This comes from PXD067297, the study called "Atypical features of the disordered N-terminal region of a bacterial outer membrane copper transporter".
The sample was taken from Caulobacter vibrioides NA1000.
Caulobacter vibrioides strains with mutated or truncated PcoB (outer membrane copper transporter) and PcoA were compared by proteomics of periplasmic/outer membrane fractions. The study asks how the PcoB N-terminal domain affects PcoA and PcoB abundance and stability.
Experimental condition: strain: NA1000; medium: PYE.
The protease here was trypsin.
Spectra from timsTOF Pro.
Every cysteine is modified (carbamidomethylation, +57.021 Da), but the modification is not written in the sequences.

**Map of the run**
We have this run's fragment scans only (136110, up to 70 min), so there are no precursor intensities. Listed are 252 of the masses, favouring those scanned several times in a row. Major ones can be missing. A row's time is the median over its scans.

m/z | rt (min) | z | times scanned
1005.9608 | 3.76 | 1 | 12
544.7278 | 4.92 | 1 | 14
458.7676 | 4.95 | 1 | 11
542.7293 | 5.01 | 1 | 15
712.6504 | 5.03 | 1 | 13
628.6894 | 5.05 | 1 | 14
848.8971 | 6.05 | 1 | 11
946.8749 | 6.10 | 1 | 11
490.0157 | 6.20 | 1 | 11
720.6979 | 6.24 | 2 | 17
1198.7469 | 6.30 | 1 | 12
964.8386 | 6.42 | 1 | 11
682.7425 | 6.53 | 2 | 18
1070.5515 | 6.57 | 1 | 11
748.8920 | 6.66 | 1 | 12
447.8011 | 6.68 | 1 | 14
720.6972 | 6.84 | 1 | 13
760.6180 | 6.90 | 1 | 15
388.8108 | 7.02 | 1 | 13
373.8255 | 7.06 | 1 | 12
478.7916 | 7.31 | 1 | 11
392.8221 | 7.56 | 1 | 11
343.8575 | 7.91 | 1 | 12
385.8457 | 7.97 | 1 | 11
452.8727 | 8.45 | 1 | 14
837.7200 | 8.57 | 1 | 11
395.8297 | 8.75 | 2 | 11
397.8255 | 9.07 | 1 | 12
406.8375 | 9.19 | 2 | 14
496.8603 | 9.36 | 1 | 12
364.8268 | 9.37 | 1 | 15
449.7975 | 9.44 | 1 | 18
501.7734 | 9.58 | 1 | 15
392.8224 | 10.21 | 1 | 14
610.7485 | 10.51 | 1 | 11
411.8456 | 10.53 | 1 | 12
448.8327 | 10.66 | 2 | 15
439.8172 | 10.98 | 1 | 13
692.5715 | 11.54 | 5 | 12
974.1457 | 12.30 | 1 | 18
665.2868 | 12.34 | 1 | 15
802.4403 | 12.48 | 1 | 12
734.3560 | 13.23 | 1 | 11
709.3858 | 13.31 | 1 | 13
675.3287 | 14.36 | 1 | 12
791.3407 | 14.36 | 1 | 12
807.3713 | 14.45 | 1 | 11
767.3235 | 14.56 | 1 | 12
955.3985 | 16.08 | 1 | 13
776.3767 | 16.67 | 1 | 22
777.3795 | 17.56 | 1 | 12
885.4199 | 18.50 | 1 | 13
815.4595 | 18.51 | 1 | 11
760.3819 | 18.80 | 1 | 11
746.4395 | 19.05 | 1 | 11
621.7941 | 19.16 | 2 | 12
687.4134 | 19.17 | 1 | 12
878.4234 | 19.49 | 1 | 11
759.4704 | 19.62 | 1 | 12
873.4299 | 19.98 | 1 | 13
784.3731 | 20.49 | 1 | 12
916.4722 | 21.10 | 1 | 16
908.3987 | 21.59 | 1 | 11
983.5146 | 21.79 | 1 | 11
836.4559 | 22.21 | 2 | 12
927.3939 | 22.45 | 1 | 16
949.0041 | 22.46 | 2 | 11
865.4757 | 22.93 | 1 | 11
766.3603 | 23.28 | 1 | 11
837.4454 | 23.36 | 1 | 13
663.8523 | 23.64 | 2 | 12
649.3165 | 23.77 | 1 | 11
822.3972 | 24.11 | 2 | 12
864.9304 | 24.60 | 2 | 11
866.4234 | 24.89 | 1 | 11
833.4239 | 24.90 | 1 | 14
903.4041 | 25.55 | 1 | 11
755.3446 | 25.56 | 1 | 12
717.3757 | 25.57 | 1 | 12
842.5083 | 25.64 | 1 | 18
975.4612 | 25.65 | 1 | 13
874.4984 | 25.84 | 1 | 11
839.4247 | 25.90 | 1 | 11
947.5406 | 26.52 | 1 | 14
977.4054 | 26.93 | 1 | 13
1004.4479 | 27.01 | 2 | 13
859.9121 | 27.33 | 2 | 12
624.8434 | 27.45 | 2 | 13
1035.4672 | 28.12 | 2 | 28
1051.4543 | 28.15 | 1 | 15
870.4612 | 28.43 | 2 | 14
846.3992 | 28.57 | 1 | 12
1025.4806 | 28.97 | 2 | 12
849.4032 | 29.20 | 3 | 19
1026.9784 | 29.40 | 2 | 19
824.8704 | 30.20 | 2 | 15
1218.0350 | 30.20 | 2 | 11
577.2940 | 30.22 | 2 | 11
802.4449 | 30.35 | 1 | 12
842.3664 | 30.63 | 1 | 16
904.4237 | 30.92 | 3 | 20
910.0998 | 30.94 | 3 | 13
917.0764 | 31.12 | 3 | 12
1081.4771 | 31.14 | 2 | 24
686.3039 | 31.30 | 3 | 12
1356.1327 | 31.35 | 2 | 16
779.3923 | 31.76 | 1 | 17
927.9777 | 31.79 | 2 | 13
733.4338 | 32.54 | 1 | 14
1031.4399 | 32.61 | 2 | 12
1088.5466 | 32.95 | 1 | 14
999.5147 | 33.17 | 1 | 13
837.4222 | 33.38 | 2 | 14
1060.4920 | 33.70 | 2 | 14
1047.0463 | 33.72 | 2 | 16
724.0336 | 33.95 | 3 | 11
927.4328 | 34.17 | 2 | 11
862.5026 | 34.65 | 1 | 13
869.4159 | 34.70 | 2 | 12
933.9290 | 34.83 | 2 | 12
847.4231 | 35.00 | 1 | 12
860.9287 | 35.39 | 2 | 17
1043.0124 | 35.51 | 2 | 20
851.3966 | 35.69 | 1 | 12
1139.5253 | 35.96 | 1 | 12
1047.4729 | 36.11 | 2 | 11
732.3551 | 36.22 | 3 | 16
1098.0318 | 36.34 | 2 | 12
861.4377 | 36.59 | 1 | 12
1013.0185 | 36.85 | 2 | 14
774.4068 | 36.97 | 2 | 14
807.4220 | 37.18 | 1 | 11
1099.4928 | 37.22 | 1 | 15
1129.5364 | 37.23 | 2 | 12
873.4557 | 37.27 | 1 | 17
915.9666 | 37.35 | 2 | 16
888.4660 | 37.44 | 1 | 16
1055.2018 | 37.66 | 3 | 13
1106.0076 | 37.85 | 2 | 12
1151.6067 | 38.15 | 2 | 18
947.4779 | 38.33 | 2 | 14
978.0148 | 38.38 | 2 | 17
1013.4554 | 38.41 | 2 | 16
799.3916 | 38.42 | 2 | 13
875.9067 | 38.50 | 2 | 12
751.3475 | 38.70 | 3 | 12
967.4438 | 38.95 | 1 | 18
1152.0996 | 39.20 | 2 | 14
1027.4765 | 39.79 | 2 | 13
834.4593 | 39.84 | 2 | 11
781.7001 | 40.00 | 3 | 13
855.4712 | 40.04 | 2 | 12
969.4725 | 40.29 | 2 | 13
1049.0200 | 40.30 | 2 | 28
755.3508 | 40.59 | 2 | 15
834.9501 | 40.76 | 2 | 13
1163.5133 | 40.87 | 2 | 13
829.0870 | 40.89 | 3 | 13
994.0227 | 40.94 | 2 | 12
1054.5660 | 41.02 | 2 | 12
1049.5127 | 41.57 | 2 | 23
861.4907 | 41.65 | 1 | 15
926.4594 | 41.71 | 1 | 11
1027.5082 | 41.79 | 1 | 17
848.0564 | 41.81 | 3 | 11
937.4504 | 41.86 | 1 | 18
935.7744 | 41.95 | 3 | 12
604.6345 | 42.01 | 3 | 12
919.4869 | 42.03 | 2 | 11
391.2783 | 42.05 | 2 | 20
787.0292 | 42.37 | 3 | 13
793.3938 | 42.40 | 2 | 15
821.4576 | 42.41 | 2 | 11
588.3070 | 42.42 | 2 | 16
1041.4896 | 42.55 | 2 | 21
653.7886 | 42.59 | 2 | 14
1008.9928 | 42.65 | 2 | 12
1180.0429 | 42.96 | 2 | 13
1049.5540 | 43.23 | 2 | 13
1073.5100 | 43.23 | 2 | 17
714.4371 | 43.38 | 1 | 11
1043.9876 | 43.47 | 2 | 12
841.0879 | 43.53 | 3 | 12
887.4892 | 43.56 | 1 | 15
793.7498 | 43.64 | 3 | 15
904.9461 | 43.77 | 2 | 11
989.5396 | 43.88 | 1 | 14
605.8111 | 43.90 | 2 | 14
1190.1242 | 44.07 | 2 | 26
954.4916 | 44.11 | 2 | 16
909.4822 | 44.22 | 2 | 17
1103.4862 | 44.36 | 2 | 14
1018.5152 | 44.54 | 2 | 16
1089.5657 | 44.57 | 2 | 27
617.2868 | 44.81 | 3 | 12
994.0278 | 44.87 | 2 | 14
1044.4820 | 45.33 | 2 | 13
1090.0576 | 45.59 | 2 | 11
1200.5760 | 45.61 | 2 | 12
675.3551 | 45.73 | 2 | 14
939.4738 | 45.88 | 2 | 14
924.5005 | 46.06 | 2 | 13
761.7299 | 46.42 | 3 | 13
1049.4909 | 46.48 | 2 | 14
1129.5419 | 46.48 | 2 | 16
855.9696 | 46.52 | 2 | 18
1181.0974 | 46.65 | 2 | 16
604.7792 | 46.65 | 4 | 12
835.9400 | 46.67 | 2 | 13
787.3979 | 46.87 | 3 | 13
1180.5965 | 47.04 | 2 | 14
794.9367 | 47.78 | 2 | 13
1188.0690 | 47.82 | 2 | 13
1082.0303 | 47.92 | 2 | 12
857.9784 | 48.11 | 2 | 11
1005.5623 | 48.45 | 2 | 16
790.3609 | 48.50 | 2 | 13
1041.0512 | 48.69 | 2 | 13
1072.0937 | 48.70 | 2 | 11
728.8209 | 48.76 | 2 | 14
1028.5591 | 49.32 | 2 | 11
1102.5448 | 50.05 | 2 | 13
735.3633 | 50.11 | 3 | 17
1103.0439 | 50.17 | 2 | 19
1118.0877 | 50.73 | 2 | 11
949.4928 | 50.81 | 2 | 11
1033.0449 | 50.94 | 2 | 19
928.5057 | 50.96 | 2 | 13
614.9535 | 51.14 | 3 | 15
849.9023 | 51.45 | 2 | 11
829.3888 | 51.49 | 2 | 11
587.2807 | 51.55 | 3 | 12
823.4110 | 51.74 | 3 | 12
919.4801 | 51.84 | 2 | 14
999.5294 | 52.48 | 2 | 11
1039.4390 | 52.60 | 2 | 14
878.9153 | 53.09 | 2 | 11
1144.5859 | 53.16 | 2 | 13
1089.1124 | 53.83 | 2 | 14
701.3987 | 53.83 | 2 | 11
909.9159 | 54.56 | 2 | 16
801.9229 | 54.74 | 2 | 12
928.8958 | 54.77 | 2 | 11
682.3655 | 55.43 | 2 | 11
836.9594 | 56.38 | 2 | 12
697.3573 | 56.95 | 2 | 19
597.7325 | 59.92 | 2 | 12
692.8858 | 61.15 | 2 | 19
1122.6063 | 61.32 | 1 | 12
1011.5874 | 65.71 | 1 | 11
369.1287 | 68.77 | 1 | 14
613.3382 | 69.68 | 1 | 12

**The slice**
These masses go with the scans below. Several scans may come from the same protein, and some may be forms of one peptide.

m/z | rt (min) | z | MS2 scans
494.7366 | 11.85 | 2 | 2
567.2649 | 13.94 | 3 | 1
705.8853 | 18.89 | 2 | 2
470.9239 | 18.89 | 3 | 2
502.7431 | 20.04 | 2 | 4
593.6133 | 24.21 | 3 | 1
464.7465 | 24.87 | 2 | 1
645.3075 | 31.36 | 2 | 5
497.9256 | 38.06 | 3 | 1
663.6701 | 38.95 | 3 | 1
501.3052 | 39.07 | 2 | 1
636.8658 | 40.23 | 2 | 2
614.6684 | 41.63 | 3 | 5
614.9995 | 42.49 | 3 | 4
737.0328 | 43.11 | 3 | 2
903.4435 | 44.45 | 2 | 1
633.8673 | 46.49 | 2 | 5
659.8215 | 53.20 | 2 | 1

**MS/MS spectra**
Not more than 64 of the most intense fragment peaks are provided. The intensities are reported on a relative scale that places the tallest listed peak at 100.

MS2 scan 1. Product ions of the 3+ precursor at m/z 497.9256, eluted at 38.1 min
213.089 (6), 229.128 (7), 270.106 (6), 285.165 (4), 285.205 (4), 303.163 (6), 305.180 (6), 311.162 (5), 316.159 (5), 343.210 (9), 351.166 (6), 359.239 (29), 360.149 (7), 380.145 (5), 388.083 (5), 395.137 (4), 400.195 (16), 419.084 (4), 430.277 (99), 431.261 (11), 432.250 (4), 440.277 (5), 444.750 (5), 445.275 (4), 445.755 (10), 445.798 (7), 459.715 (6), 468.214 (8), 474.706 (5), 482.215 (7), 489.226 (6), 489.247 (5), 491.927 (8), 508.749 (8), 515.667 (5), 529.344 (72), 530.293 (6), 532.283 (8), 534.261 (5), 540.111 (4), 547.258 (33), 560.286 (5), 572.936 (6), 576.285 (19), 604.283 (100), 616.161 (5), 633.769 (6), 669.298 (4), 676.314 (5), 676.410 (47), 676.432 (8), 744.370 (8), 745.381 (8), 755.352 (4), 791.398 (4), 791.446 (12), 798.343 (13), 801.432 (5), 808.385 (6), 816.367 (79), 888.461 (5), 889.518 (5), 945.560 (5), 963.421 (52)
Peptide: RQDFGPDFVALAR
Certainty: 0.99
Source protein: Uncharacterized protein (CCNA_01929, A0A0H3C938)
Fragment matches:
229.128	y2-NH3
270.106	internal-GPD
285.165	b2
351.166	b6^2
359.239	y3
400.195	b3
430.277	y4
431.261	internal-FVAL
444.750	y8^2
482.215	b8^2
491.927	precursor-H2O^3
529.344	y5
547.258	b4
576.285	a5
604.283	b5
676.410	y6
791.446	y7
798.343	b7-H2O
816.367	b7
963.421	b8

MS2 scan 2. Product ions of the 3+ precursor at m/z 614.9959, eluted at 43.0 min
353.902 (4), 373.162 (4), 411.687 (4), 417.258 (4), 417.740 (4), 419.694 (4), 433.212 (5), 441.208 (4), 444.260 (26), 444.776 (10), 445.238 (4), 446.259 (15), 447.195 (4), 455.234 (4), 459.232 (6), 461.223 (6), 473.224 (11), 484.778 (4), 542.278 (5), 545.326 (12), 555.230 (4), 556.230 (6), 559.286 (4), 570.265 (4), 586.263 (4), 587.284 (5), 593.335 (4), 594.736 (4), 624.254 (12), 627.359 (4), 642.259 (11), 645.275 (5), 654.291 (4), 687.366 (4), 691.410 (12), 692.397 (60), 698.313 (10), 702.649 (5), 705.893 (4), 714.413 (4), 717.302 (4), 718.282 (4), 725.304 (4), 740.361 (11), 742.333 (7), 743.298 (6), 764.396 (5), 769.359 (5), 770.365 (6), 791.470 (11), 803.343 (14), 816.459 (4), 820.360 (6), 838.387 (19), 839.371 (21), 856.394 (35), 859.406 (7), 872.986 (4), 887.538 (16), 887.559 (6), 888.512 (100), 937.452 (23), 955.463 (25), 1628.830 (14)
Peptide: TLSMHQASVPVFVQ(+0.98)GLK
Certainty: 0.95
Source protein: DUF1993 domain-containing protein (CCNA_03769, A0A0H3CD32)
Fragment matches:
419.694	b8-H2O^2
433.212	b4
446.259	y4
545.326	y5
570.265	b5
692.397	y6
698.313	b6
705.893	y13^2
769.359	b7
791.470	y7
838.387	b8-H2O
839.371	b8-NH3
856.394	b8
888.512	y8
937.452	b9-H2O
955.463	b9
1628.830	y15

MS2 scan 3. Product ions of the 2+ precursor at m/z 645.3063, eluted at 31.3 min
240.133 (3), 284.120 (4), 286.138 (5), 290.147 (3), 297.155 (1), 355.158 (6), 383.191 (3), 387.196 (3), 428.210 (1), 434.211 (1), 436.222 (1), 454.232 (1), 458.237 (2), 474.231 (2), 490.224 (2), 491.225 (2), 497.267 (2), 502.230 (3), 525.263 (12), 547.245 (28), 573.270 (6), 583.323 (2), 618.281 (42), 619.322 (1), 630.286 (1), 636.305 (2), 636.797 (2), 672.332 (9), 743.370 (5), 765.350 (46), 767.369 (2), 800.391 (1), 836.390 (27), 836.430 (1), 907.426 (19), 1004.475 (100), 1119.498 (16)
Peptide: GLDPAAFAGAEDR
Certainty: 0.99
Source protein: DUF1993 domain-containing protein (CCNA_03769, A0A0H3CD32)
Fragment matches:
240.133	internal-PAA
284.120	internal-DPA
286.138	b3
290.147	y2
355.158	internal-DPAA
383.191	b4
436.222	b5-H2O
454.232	b5
458.237	internal-PAAFA
490.224	y4
497.267	a6
525.263	b6
547.245	y5
618.281	y6
636.305	precursor-H2O^2
636.797	precursor-NH3^2
672.332	b7
743.370	b8
765.350	y7
800.391	b9
836.390	y8
907.426	y9
1004.475	y10
1119.498	y11

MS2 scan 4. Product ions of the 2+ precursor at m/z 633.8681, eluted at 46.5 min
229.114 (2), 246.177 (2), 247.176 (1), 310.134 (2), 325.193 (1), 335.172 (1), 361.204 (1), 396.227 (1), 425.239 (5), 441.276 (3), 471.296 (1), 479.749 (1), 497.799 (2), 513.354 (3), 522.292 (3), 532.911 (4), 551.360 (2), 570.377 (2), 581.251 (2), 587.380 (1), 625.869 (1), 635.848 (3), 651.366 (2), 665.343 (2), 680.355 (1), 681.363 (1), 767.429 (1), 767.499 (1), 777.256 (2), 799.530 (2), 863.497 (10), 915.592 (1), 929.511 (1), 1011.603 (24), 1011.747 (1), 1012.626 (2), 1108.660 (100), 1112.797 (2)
Peptide: ASPPDLVILDVK
Certainty: 0.99
Source protein: Two-component response regulator chvI (chvI, A0A0H3C437)
Fragment matches:
246.177	y2
335.172	b4-H2O
361.204	y3
425.239	internal-PDLV
497.799	y9-NH3^2
522.292	internal-PPDLV
587.380	y5
680.355	b7
799.530	y7
1011.603	y9
1108.660	y10

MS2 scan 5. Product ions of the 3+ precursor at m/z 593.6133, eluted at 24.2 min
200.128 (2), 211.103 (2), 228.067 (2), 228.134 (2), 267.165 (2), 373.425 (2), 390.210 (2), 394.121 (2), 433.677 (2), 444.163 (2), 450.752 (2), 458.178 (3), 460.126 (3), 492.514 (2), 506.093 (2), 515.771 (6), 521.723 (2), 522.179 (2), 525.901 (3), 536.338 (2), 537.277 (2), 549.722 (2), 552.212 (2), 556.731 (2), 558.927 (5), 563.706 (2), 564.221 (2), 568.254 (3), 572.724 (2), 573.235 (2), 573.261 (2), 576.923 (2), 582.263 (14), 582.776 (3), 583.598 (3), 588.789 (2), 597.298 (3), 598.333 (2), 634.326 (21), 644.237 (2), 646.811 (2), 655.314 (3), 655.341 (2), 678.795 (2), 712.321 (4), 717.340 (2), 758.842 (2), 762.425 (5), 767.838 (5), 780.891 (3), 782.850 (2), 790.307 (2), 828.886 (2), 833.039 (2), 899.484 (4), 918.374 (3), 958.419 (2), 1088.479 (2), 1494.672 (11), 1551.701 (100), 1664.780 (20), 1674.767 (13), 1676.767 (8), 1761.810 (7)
Peptide: NLGADDYMHKPFSQR
Certainty: 0.99
Source protein: Two-component response regulator chvI (chvI, A0A0H3C437)
Fragment matches:
228.134	b2
390.210	y3
515.771	y8^2
537.277	y4
573.261	b10^2
588.789	y9-NH3^2
597.298	y9^2
634.326	y5
712.321	y11^2
762.425	y6
767.838	y13-NH3^2
899.484	y7
1494.672	y12
1551.701	y13
1664.780	y14

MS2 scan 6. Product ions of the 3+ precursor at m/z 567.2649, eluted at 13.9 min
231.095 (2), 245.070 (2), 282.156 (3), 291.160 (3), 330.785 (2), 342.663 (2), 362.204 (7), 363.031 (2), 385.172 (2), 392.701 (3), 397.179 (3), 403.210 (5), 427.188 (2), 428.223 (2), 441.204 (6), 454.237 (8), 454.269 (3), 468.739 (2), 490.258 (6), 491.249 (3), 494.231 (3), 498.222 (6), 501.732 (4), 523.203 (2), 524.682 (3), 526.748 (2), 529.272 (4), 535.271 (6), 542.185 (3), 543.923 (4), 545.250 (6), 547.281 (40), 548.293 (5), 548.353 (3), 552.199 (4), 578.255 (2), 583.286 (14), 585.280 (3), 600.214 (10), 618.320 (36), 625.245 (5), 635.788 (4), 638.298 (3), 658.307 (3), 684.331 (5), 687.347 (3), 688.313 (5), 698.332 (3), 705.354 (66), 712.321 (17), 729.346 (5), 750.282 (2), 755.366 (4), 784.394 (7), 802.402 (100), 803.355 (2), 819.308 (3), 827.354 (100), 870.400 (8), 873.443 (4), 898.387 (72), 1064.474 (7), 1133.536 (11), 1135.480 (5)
Peptide: ARPEEEDAPSAGGAAGSK
Certainty: 0.99
Source protein: Two-component response regulator chvI (chvI, A0A0H3C437)
Fragment matches:
362.204	y4
392.701	y10-H2O^2
428.223	y11-H2O^2
454.237	b4
490.258	y6
498.222	b9^2
529.272	y7-H2O
547.281	y7
583.286	b5
600.214	internal-PEEED
618.320	y8
684.331	a6
687.347	y9-H2O
688.313	y15^2
705.354	y9
712.321	b6
784.394	y10-H2O
802.402	y10
827.354	b7
870.400	a8
873.443	y11
898.387	b8
1064.474	b10-H2O
1135.480	b11-H2O

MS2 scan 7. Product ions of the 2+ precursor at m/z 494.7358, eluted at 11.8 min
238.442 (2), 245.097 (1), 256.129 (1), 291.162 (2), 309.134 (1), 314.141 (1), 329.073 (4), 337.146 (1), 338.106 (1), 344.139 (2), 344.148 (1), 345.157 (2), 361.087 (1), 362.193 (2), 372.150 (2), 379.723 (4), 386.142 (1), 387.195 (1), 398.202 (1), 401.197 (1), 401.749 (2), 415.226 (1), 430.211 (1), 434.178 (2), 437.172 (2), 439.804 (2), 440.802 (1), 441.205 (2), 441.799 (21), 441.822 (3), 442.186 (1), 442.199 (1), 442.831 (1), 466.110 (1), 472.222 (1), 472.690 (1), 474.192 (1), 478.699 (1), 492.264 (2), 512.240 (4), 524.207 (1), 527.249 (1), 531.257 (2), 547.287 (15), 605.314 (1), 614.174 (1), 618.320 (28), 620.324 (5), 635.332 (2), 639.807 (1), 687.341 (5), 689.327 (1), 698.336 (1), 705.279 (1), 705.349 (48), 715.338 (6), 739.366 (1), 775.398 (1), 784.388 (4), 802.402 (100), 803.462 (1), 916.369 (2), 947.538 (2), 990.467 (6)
Relative to scan 6, this peptide measures about 711.32 Da lighter. Shared peaks include scan 6's y7, y8, y9 and y10.
Peptide: DAPSAGGAAGSK
Certainty: 0.80
Other possibilities: something unlisted (0.20)
Source protein: Two-component response regulator chvI (chvI, A0A0H3C437), if the peptide is right
Fragment matches:
256.129	a3
291.162	y3
415.226	y5-H2O
441.205	internal-PSAGGA
442.199	b5
547.287	y7
618.320	y8
687.341	y9-H2O
705.349	y9
784.388	y10-H2O
802.402	y10

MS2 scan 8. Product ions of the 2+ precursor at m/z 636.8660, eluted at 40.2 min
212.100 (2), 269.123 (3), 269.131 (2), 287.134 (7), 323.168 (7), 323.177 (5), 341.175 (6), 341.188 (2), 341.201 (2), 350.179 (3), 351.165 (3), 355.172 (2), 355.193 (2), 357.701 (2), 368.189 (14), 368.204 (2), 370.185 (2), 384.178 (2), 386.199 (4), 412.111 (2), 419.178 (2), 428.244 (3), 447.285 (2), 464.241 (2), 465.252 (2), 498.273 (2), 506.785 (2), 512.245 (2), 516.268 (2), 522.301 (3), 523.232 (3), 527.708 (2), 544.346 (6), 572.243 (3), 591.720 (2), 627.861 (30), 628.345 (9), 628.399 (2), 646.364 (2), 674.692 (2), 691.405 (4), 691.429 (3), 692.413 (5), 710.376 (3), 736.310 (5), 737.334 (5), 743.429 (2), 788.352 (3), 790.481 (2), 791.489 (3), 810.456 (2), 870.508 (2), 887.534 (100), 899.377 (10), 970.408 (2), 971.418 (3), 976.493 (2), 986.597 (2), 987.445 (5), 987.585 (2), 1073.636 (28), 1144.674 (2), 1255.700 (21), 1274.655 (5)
Peptide: QASVPVFVQGLK
Certainty: 0.99
Source protein: DUF1993 domain-containing protein (CCNA_03769, A0A0H3CD32)
Fragment matches:
269.123	b3-H2O
287.134	b3
368.189	b4-H2O
386.199	b4
428.244	y4-NH3
465.252	b5-H2O
544.346	y5
627.861	precursor-H2O^2
628.345	precursor-NH3^2
691.405	y6
790.481	y7
810.456	b8-H2O
870.508	y8-NH3
887.534	y8
986.597	y9
1073.636	y10
1144.674	y11

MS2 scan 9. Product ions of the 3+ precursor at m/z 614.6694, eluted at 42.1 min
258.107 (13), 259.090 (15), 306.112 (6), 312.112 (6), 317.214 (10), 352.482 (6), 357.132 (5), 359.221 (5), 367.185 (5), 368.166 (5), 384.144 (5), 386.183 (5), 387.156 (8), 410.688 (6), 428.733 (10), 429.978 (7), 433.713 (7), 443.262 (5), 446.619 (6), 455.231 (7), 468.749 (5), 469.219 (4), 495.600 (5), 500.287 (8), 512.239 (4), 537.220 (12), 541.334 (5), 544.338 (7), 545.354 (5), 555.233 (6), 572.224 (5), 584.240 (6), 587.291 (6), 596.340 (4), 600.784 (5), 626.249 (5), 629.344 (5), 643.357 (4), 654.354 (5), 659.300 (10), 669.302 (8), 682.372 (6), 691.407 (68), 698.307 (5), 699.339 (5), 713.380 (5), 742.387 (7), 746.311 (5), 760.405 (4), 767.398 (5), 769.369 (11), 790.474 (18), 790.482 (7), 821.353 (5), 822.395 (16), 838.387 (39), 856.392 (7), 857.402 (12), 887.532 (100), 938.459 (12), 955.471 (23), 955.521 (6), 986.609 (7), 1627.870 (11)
Relative to scan 2, the neutral mass is about 0.98 Da lighter. Shared peaks include that scan's b7, b8 and b9. Shifted by that mass: scan 2's y5 to 544.338, y6 to 691.407, y7 to 790.482, y8 to 887.532, y15 to 1627.870.
Peptide: TLSMHQASVPVFVQGLK
Certainty: 0.99
Source protein: DUF1993 domain-containing protein (CCNA_03769, A0A0H3CD32)
Fragment matches:
317.214	y3
443.262	internal-VPVF
469.219	internal-LSMH
544.338	y5
691.407	y6
769.369	b7
790.482	y7
838.387	b8-H2O
856.392	b8
887.532	y8
955.471	b9
986.609	y9
1627.870	y15

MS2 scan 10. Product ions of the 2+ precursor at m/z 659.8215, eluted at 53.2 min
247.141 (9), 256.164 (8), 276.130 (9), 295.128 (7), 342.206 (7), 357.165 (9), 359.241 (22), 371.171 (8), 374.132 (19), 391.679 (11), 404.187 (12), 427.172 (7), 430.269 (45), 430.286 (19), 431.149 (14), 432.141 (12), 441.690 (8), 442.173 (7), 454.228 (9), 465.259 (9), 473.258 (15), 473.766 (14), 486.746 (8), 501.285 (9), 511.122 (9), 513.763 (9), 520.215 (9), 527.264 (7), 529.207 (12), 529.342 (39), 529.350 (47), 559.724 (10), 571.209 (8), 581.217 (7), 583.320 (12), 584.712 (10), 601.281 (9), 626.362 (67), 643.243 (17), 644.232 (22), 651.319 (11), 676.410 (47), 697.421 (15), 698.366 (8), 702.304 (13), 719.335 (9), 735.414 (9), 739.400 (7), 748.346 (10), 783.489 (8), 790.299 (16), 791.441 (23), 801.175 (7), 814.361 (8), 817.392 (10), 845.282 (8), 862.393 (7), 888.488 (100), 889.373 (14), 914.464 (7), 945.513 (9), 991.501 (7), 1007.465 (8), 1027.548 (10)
Against scan 1, the neutral mass is about 173.13 Da lighter. Recurring here: scan 1's y3, y4, y5, y6 and y7. Shifted by that mass: that scan's b4 to 374.132 (b3 here), b5 to 431.149 (b4 here), b7 to 643.243 (b6 here), b8 to 790.299 (b7 here).
Peptide: (-17.03)-QDFGPDFVALAR
Certainty: 0.99
Source protein: Uncharacterized protein (CCNA_01929, A0A0H3C938)
Fragment matches:
247.141	internal-FV
256.164	internal-ALA
342.206	y3-NH3
359.241	y3
374.132	b3
430.269	y4
431.149	b4
473.258	y9^2
529.342	y5
643.243	b6
651.319	precursor-NH3^2
676.410	y6
790.299	b7
791.441	y7
888.488	y8
889.373	b8
945.513	y9

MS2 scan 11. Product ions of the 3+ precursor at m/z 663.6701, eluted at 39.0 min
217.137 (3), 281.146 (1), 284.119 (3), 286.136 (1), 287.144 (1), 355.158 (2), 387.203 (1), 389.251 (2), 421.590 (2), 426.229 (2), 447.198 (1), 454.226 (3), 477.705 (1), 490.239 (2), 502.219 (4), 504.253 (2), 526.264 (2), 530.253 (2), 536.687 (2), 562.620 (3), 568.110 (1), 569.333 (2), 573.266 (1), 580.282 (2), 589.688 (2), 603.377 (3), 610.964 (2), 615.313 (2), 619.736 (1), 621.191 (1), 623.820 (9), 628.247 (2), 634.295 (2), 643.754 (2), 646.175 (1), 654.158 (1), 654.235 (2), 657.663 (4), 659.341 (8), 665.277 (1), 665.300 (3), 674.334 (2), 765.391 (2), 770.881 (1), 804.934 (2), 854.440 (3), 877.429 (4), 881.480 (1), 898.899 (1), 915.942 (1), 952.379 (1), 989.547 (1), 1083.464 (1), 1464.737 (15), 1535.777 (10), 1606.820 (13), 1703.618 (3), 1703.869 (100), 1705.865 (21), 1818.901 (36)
Compared with scan 3, the neutral mass is about 699.39 Da heavier. Recurring here: scan 3's b3 and b5. Moved by the same mass: that scan's y2 to 989.547 (y8 here), y7 to 1464.737 (y13 here), y8 to 1535.777 (y14 here), y9 to 1606.820 (y15 here), y10 to 1703.869 (y16 here).
Peptide: GLDPAAFAGAEDRDITLTR
Certainty: 0.99
Source protein: DUF1993 domain-containing protein (CCNA_03769, A0A0H3CD32)
Fragment matches:
286.136	b3
355.158	internal-DPAA
387.203	internal-PAAF
389.251	y3
454.226	b5
603.377	y5
615.313	y11-NH3^2
623.820	y11^2
657.663	precursor-H2O^3
659.341	y12^2
989.547	y8
1464.737	y13
1535.777	y14
1606.820	y15
1703.869	y16
1818.901	y17

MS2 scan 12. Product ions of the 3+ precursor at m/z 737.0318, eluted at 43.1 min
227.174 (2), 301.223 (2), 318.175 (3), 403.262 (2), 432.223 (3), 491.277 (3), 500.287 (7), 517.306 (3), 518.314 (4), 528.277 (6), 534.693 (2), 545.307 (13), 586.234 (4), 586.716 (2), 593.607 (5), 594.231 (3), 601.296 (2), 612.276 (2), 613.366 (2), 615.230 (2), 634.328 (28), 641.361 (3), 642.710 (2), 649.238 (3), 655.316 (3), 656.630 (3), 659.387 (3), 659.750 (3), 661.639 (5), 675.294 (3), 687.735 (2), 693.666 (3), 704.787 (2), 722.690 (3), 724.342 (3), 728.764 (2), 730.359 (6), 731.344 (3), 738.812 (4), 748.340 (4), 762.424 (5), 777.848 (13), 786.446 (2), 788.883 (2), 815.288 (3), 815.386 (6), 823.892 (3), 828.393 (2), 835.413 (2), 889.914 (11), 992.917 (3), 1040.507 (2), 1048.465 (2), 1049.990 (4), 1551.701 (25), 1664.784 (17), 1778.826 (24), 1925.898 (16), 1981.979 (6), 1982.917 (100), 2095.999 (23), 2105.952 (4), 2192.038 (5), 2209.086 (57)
Compared with scan 5, the neutral mass is about 430.26 Da heavier. The peaks in common include scan 5's y5, y6, y13 and y14.
Peptide: ILGFNLGADDYMHKPFSQR
Certainty: 0.99
Source protein: Two-component response regulator chvI (chvI, A0A0H3C437)
Fragment matches:
227.174	b2
432.223	internal-LGFN
528.277	b5-NH3
545.307	b5
634.328	y5
641.361	b6-NH3
661.639	y17^3
724.342	b13^2
762.424	y6
786.446	b8
823.892	y14-H2O^2
828.393	b15-NH3^2
889.914	y15^2
1551.701	y13
1664.784	y14
1778.826	y15
1925.898	y16
1982.917	y17
2095.999	y18
2209.086	precursor

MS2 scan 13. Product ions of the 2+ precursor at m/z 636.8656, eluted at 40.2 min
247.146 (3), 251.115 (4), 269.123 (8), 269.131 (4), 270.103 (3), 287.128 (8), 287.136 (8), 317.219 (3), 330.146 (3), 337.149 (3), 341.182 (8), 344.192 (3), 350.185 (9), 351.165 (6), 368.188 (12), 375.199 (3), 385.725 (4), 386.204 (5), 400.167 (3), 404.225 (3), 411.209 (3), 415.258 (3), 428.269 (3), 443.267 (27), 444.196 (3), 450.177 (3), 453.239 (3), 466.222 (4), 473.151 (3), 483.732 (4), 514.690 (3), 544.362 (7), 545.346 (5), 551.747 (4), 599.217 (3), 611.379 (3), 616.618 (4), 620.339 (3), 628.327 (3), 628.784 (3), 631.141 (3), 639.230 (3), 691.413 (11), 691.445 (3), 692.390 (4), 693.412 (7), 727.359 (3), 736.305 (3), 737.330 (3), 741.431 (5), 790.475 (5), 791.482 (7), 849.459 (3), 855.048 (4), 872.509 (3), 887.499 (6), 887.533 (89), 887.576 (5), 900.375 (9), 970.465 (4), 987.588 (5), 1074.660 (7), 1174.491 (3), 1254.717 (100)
The same precursor as scan 8 and at about the same time. Recurring here: scan 8's b3, b4, y6, y7 and y8.
Peptide: QASVPVFVQGLK
Certainty: 0.70
Other possibilities: something unlisted (0.30)
Source protein: DUF1993 domain-containing protein (CCNA_03769, A0A0H3CD32), if the peptide is right
Fragment matches:
269.123	b3-H2O
287.136	b3
317.219	y3
368.188	b4-H2O
386.204	b4
443.267	internal-VPVF
691.413	y6
790.475	y7
887.533	y8

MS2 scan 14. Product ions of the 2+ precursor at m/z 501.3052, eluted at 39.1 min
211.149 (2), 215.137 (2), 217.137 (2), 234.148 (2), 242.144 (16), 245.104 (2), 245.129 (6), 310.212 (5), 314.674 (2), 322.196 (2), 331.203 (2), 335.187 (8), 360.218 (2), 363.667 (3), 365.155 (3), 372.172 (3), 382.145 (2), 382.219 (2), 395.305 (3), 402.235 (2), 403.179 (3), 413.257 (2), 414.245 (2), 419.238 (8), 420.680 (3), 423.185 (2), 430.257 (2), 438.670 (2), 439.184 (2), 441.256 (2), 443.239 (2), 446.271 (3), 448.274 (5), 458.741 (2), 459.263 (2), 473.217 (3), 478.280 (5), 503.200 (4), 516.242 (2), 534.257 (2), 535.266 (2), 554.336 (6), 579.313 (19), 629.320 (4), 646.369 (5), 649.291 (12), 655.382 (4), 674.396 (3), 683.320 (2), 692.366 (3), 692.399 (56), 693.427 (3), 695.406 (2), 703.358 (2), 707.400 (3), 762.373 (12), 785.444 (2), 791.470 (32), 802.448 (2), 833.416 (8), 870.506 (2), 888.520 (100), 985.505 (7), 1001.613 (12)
Peptide: IPVIMLTSK
Certainty: 0.99
Source protein: Two-component response regulator chvI (chvI, A0A0H3C437)
Fragment matches:
215.137	internal-LT
217.137	internal-IM-CO
234.148	y2
245.129	internal-IM
310.212	b3
335.187	y3
448.274	y4
459.263	internal-IMLT
554.336	b5
579.313	y5
655.382	internal-PVIMLT
674.396	y6-H2O
692.399	y6
791.470	y7
870.506	y8-H2O
888.520	y8

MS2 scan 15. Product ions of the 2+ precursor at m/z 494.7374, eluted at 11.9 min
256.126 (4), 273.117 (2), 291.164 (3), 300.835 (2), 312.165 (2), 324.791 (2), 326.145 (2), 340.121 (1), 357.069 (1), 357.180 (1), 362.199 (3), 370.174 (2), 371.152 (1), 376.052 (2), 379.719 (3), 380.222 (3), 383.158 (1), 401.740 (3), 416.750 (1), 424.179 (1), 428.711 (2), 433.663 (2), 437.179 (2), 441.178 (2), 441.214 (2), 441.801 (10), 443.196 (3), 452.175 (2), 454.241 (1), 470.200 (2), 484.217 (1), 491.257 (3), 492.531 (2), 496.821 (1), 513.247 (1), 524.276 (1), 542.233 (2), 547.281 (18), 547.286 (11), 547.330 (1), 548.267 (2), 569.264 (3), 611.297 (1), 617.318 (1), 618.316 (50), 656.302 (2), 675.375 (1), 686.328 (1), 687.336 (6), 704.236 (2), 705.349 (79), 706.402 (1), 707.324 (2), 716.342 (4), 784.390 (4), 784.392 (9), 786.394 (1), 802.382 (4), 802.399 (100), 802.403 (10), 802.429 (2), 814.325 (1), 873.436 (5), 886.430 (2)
Against scan 6, this peptide measures about 711.31 Da lighter. Recurring here: that scan's y4, y7, y8, y9, y10 and y11.
Peptide: DAPSAGGAAGSK
Certainty: 0.99
Source protein: Two-component response regulator chvI (chvI, A0A0H3C437)
Fragment matches:
256.126	a3
273.117	internal-SAGG
291.164	y3
362.199	y4
371.152	b4
424.179	b5-H2O
428.711	y11-NH3^2
547.286	y7
618.316	y8
687.336	y9-H2O
705.349	y9
784.392	y10-H2O
802.403	y10
873.436	y11

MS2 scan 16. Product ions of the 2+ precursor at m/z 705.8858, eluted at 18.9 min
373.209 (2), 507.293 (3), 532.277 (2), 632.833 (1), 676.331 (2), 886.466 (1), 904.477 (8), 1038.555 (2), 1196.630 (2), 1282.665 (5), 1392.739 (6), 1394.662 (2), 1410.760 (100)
Peptide: KSYKPYLGTPEK
Certainty: 0.90
Source protein: Uncharacterized protein (CCNA_01929, A0A0H3C938)
Fragment matches:
373.209	y3
507.293	b4
632.833	b11^2
886.466	y8-H2O
904.477	y8
1038.555	b9
1282.665	y11
1410.760	precursor

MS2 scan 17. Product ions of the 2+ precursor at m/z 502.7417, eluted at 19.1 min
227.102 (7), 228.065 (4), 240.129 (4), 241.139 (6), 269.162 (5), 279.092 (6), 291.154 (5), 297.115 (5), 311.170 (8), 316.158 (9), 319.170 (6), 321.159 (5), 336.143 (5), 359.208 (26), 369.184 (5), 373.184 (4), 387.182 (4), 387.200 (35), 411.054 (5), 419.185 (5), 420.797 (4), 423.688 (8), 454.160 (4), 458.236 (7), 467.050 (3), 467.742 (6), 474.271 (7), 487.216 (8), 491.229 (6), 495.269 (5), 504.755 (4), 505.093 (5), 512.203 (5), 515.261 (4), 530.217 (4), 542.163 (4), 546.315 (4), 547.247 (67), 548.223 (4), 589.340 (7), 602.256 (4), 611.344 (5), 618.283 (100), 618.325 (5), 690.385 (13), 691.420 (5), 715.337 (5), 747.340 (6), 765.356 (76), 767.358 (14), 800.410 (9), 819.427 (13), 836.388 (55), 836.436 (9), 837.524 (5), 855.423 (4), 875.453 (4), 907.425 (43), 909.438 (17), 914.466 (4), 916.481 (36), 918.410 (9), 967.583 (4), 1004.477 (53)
Compared with scan 3, the neutral mass is about 285.13 Da lighter. Shared peaks include scan 3's y5, y6, y7, y8 and y9. Shifted by that mass: scan 3's b7 to 387.200 (b4 here), b8 to 458.236 (b5 here), b9 to 515.261 (b6 here).
Peptide: PAAFAGAEDR
Certainty: 0.99
Source protein: DUF1993 domain-containing protein (CCNA_03769, A0A0H3CD32)
Fragment matches:
359.208	a4
387.200	b4
419.185	y3
458.236	b5
515.261	b6
530.217	y5-NH3
547.247	y5
618.283	y6
715.337	b8
747.340	y7-H2O
765.356	y7
836.388	y8
907.425	y9
1004.477	precursor

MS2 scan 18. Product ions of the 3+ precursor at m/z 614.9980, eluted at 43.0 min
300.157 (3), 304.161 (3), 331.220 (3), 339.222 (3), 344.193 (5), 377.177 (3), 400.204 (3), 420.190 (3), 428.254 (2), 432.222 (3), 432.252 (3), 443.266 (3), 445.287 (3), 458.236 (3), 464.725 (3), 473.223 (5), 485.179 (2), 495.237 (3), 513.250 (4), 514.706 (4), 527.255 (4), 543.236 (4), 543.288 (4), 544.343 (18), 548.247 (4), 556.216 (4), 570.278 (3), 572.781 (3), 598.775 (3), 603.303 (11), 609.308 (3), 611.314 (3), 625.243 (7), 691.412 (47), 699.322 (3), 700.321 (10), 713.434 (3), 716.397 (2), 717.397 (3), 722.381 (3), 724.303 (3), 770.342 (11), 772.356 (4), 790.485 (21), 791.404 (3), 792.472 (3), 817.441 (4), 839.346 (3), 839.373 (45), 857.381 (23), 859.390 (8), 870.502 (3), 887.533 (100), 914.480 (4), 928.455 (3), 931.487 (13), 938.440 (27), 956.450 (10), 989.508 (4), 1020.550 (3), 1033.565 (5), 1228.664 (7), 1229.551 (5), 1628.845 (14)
Compared with scan 9, the neutral mass is about 0.99 Da heavier. The peaks in common include that scan's y5, y6, y7 and y8. Shifted by that mass: that scan's b7 to 770.342, b8 to 857.381, b9 to 956.450, y15 to 1628.845.
Peptide: TLSMHQ(+0.98)ASVPVFVQGLK
Certainty: 0.98
Source protein: DUF1993 domain-containing protein (CCNA_03769, A0A0H3CD32)
Fragment matches:
420.190	b8-H2O^2
428.254	y4-NH3
432.222	internal-FVQG
443.266	internal-VPVF
485.179	internal-SMHQ(+0.98)
527.255	b10^2
544.343	y5
691.412	y6
770.342	b7
790.485	y7
839.373	b8-H2O
857.381	b8
870.502	y8-NH3
887.533	y8
928.455	a9
938.440	b9-H2O
956.450	b9
1628.845	y15

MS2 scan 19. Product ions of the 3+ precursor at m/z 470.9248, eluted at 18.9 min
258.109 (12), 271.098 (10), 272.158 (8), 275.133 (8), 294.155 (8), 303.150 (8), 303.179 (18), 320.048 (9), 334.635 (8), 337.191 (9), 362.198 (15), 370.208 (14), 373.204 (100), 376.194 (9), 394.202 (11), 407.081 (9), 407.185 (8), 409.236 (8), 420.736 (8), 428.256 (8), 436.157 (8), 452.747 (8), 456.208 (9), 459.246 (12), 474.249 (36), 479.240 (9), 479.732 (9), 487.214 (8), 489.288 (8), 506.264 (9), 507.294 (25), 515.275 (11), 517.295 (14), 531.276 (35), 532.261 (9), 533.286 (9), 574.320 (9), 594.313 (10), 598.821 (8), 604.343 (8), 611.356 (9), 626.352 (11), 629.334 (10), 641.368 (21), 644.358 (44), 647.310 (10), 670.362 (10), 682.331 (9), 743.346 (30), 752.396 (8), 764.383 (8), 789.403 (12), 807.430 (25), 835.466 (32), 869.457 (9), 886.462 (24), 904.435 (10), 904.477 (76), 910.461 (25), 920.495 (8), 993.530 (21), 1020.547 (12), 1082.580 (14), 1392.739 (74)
Same neutral mass as scan 16, in a different charge state and at about the same time. The peaks in common include scan 16's b4, y3 and y8.
Peptide: KSYKPYLGTPEK
Certainty: 0.99
Source protein: Uncharacterized protein (CCNA_01929, A0A0H3C938)
Fragment matches:
272.158	internal-LGT
373.204	y3
452.747	y8^2
474.249	y4
489.288	b4-H2O
507.294	b4
531.276	y5
604.343	b5
626.352	y6-H2O
644.358	y6
789.403	y7-H2O
807.430	y7
886.462	y8-H2O
904.477	y8
920.495	b8-NH3
1020.547	b9-H2O

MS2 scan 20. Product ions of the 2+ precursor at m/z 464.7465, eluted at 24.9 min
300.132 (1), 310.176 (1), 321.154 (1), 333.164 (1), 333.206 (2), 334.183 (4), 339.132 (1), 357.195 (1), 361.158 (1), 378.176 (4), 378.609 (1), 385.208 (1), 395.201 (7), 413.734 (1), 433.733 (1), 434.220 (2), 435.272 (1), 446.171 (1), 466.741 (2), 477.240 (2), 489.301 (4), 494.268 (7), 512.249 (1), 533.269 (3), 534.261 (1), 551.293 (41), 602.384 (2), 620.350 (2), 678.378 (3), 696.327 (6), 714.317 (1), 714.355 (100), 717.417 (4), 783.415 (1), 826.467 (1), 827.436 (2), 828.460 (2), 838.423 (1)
Peptide: TLYGVGYR
Certainty: 0.99
Source protein: Two-component response regulator chvI (chvI, A0A0H3C437)
Fragment matches:
321.154	y2-NH3
378.176	y3-NH3
395.201	y3
477.240	y4-NH3
494.268	y4
534.261	y5-NH3
551.293	y5
714.355	y6
827.436	y7

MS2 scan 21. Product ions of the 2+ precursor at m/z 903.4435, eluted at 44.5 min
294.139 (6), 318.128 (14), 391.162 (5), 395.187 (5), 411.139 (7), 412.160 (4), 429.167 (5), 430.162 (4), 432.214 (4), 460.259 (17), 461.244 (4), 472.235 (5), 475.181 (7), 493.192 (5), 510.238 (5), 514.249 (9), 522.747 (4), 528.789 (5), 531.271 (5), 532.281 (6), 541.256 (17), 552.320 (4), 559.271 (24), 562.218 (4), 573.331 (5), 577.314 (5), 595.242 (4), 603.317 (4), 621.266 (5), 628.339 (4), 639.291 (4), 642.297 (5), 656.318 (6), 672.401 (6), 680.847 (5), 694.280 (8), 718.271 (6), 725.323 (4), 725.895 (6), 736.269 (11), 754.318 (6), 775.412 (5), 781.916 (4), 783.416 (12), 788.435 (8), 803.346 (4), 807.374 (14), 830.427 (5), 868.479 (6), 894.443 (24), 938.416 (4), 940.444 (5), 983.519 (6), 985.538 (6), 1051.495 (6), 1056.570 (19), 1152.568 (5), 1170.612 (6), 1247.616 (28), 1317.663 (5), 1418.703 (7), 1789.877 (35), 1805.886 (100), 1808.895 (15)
Peptide: QTSEIPVIMLTSKDDE
Certainty: 0.90
Source protein: Two-component response regulator chvI (chvI, A0A0H3C437)
Fragment matches:
318.128	internal-TSE
429.167	b4-NH3
541.256	b5-H2O
559.271	b5
639.291	b6-NH3
656.318	b6
680.847	y12^2
694.280	y6
807.374	y7
830.427	y15-H2O^2
868.479	b8
894.443	precursor-H2O^2
938.416	y8
1051.495	y9
1247.616	y11
1805.886	precursor

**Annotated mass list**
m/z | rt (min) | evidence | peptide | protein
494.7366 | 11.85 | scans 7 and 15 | DAPSAGGAAGSK | chvI
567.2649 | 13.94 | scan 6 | ARPEEEDAPSAGGAAGSK | chvI
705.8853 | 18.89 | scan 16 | KSYKPYLGTPEK | Uncharacterized protein (A0A0H3C938)
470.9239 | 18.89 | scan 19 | KSYKPYLGTPEK | Uncharacterized protein (A0A0H3C938)
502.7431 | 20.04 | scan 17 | PAAFAGAEDR | DUF1993 domain-containing protein (A0A0H3CD32)
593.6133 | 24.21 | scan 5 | NLGADDYMHKPFSQR | chvI
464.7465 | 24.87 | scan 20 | TLYGVGYR | chvI
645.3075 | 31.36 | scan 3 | GLDPAAFAGAEDR | DUF1993 domain-containing protein (A0A0H3CD32)
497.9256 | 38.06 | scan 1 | RQDFGPDFVALAR | Uncharacterized protein (A0A0H3C938)
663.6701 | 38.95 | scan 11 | GLDPAAFAGAEDRDITLTR | DUF1993 domain-containing protein (A0A0H3CD32)
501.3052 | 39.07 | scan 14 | IPVIMLTSK | chvI
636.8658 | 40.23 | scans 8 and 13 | QASVPVFVQGLK | DUF1993 domain-containing protein (A0A0H3CD32)
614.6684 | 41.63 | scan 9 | TLSMHQASVPVFVQGLK | DUF1993 domain-containing protein (A0A0H3CD32)
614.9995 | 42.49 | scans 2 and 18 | TLSMHQ(+0.98)ASVPVFVQGLK | DUF1993 domain-containing protein (A0A0H3CD32)
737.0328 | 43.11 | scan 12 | ILGFNLGADDYMHKPFSQR | chvI
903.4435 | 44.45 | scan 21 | QTSEIPVIMLTSKDDE | chvI
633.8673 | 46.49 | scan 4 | ASPPDLVILDVK | chvI
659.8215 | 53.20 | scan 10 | (-17.03)-QDFGPDFVALAR | Uncharacterized protein (A0A0H3C938)

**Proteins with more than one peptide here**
- Scans 1, 10, 16 and 19: 3 peptides of Uncharacterized protein (CCNA_01929, A0A0H3C938). These scans cover residues 83-95 and 123-134 of its 134 residues.
- Scans 2, 3, 8, 9, 11, 17 and 18: 5 peptides of DUF1993 domain-containing protein (CCNA_03769, A0A0H3CD32). These scans cover residues 2-18 and 102-120 of its 168 residues. Scan 13 may belong here too.
- Scans 4, 5, 6, 12, 14, 15, 20 and 21: 8 peptides of Two-component response regulator chvI (chvI, A0A0H3C437). These scans cover residues 43-54, 69-84, 88-106, 119-136 and 224-231 of its 235 residues. Scan 7 may belong here too.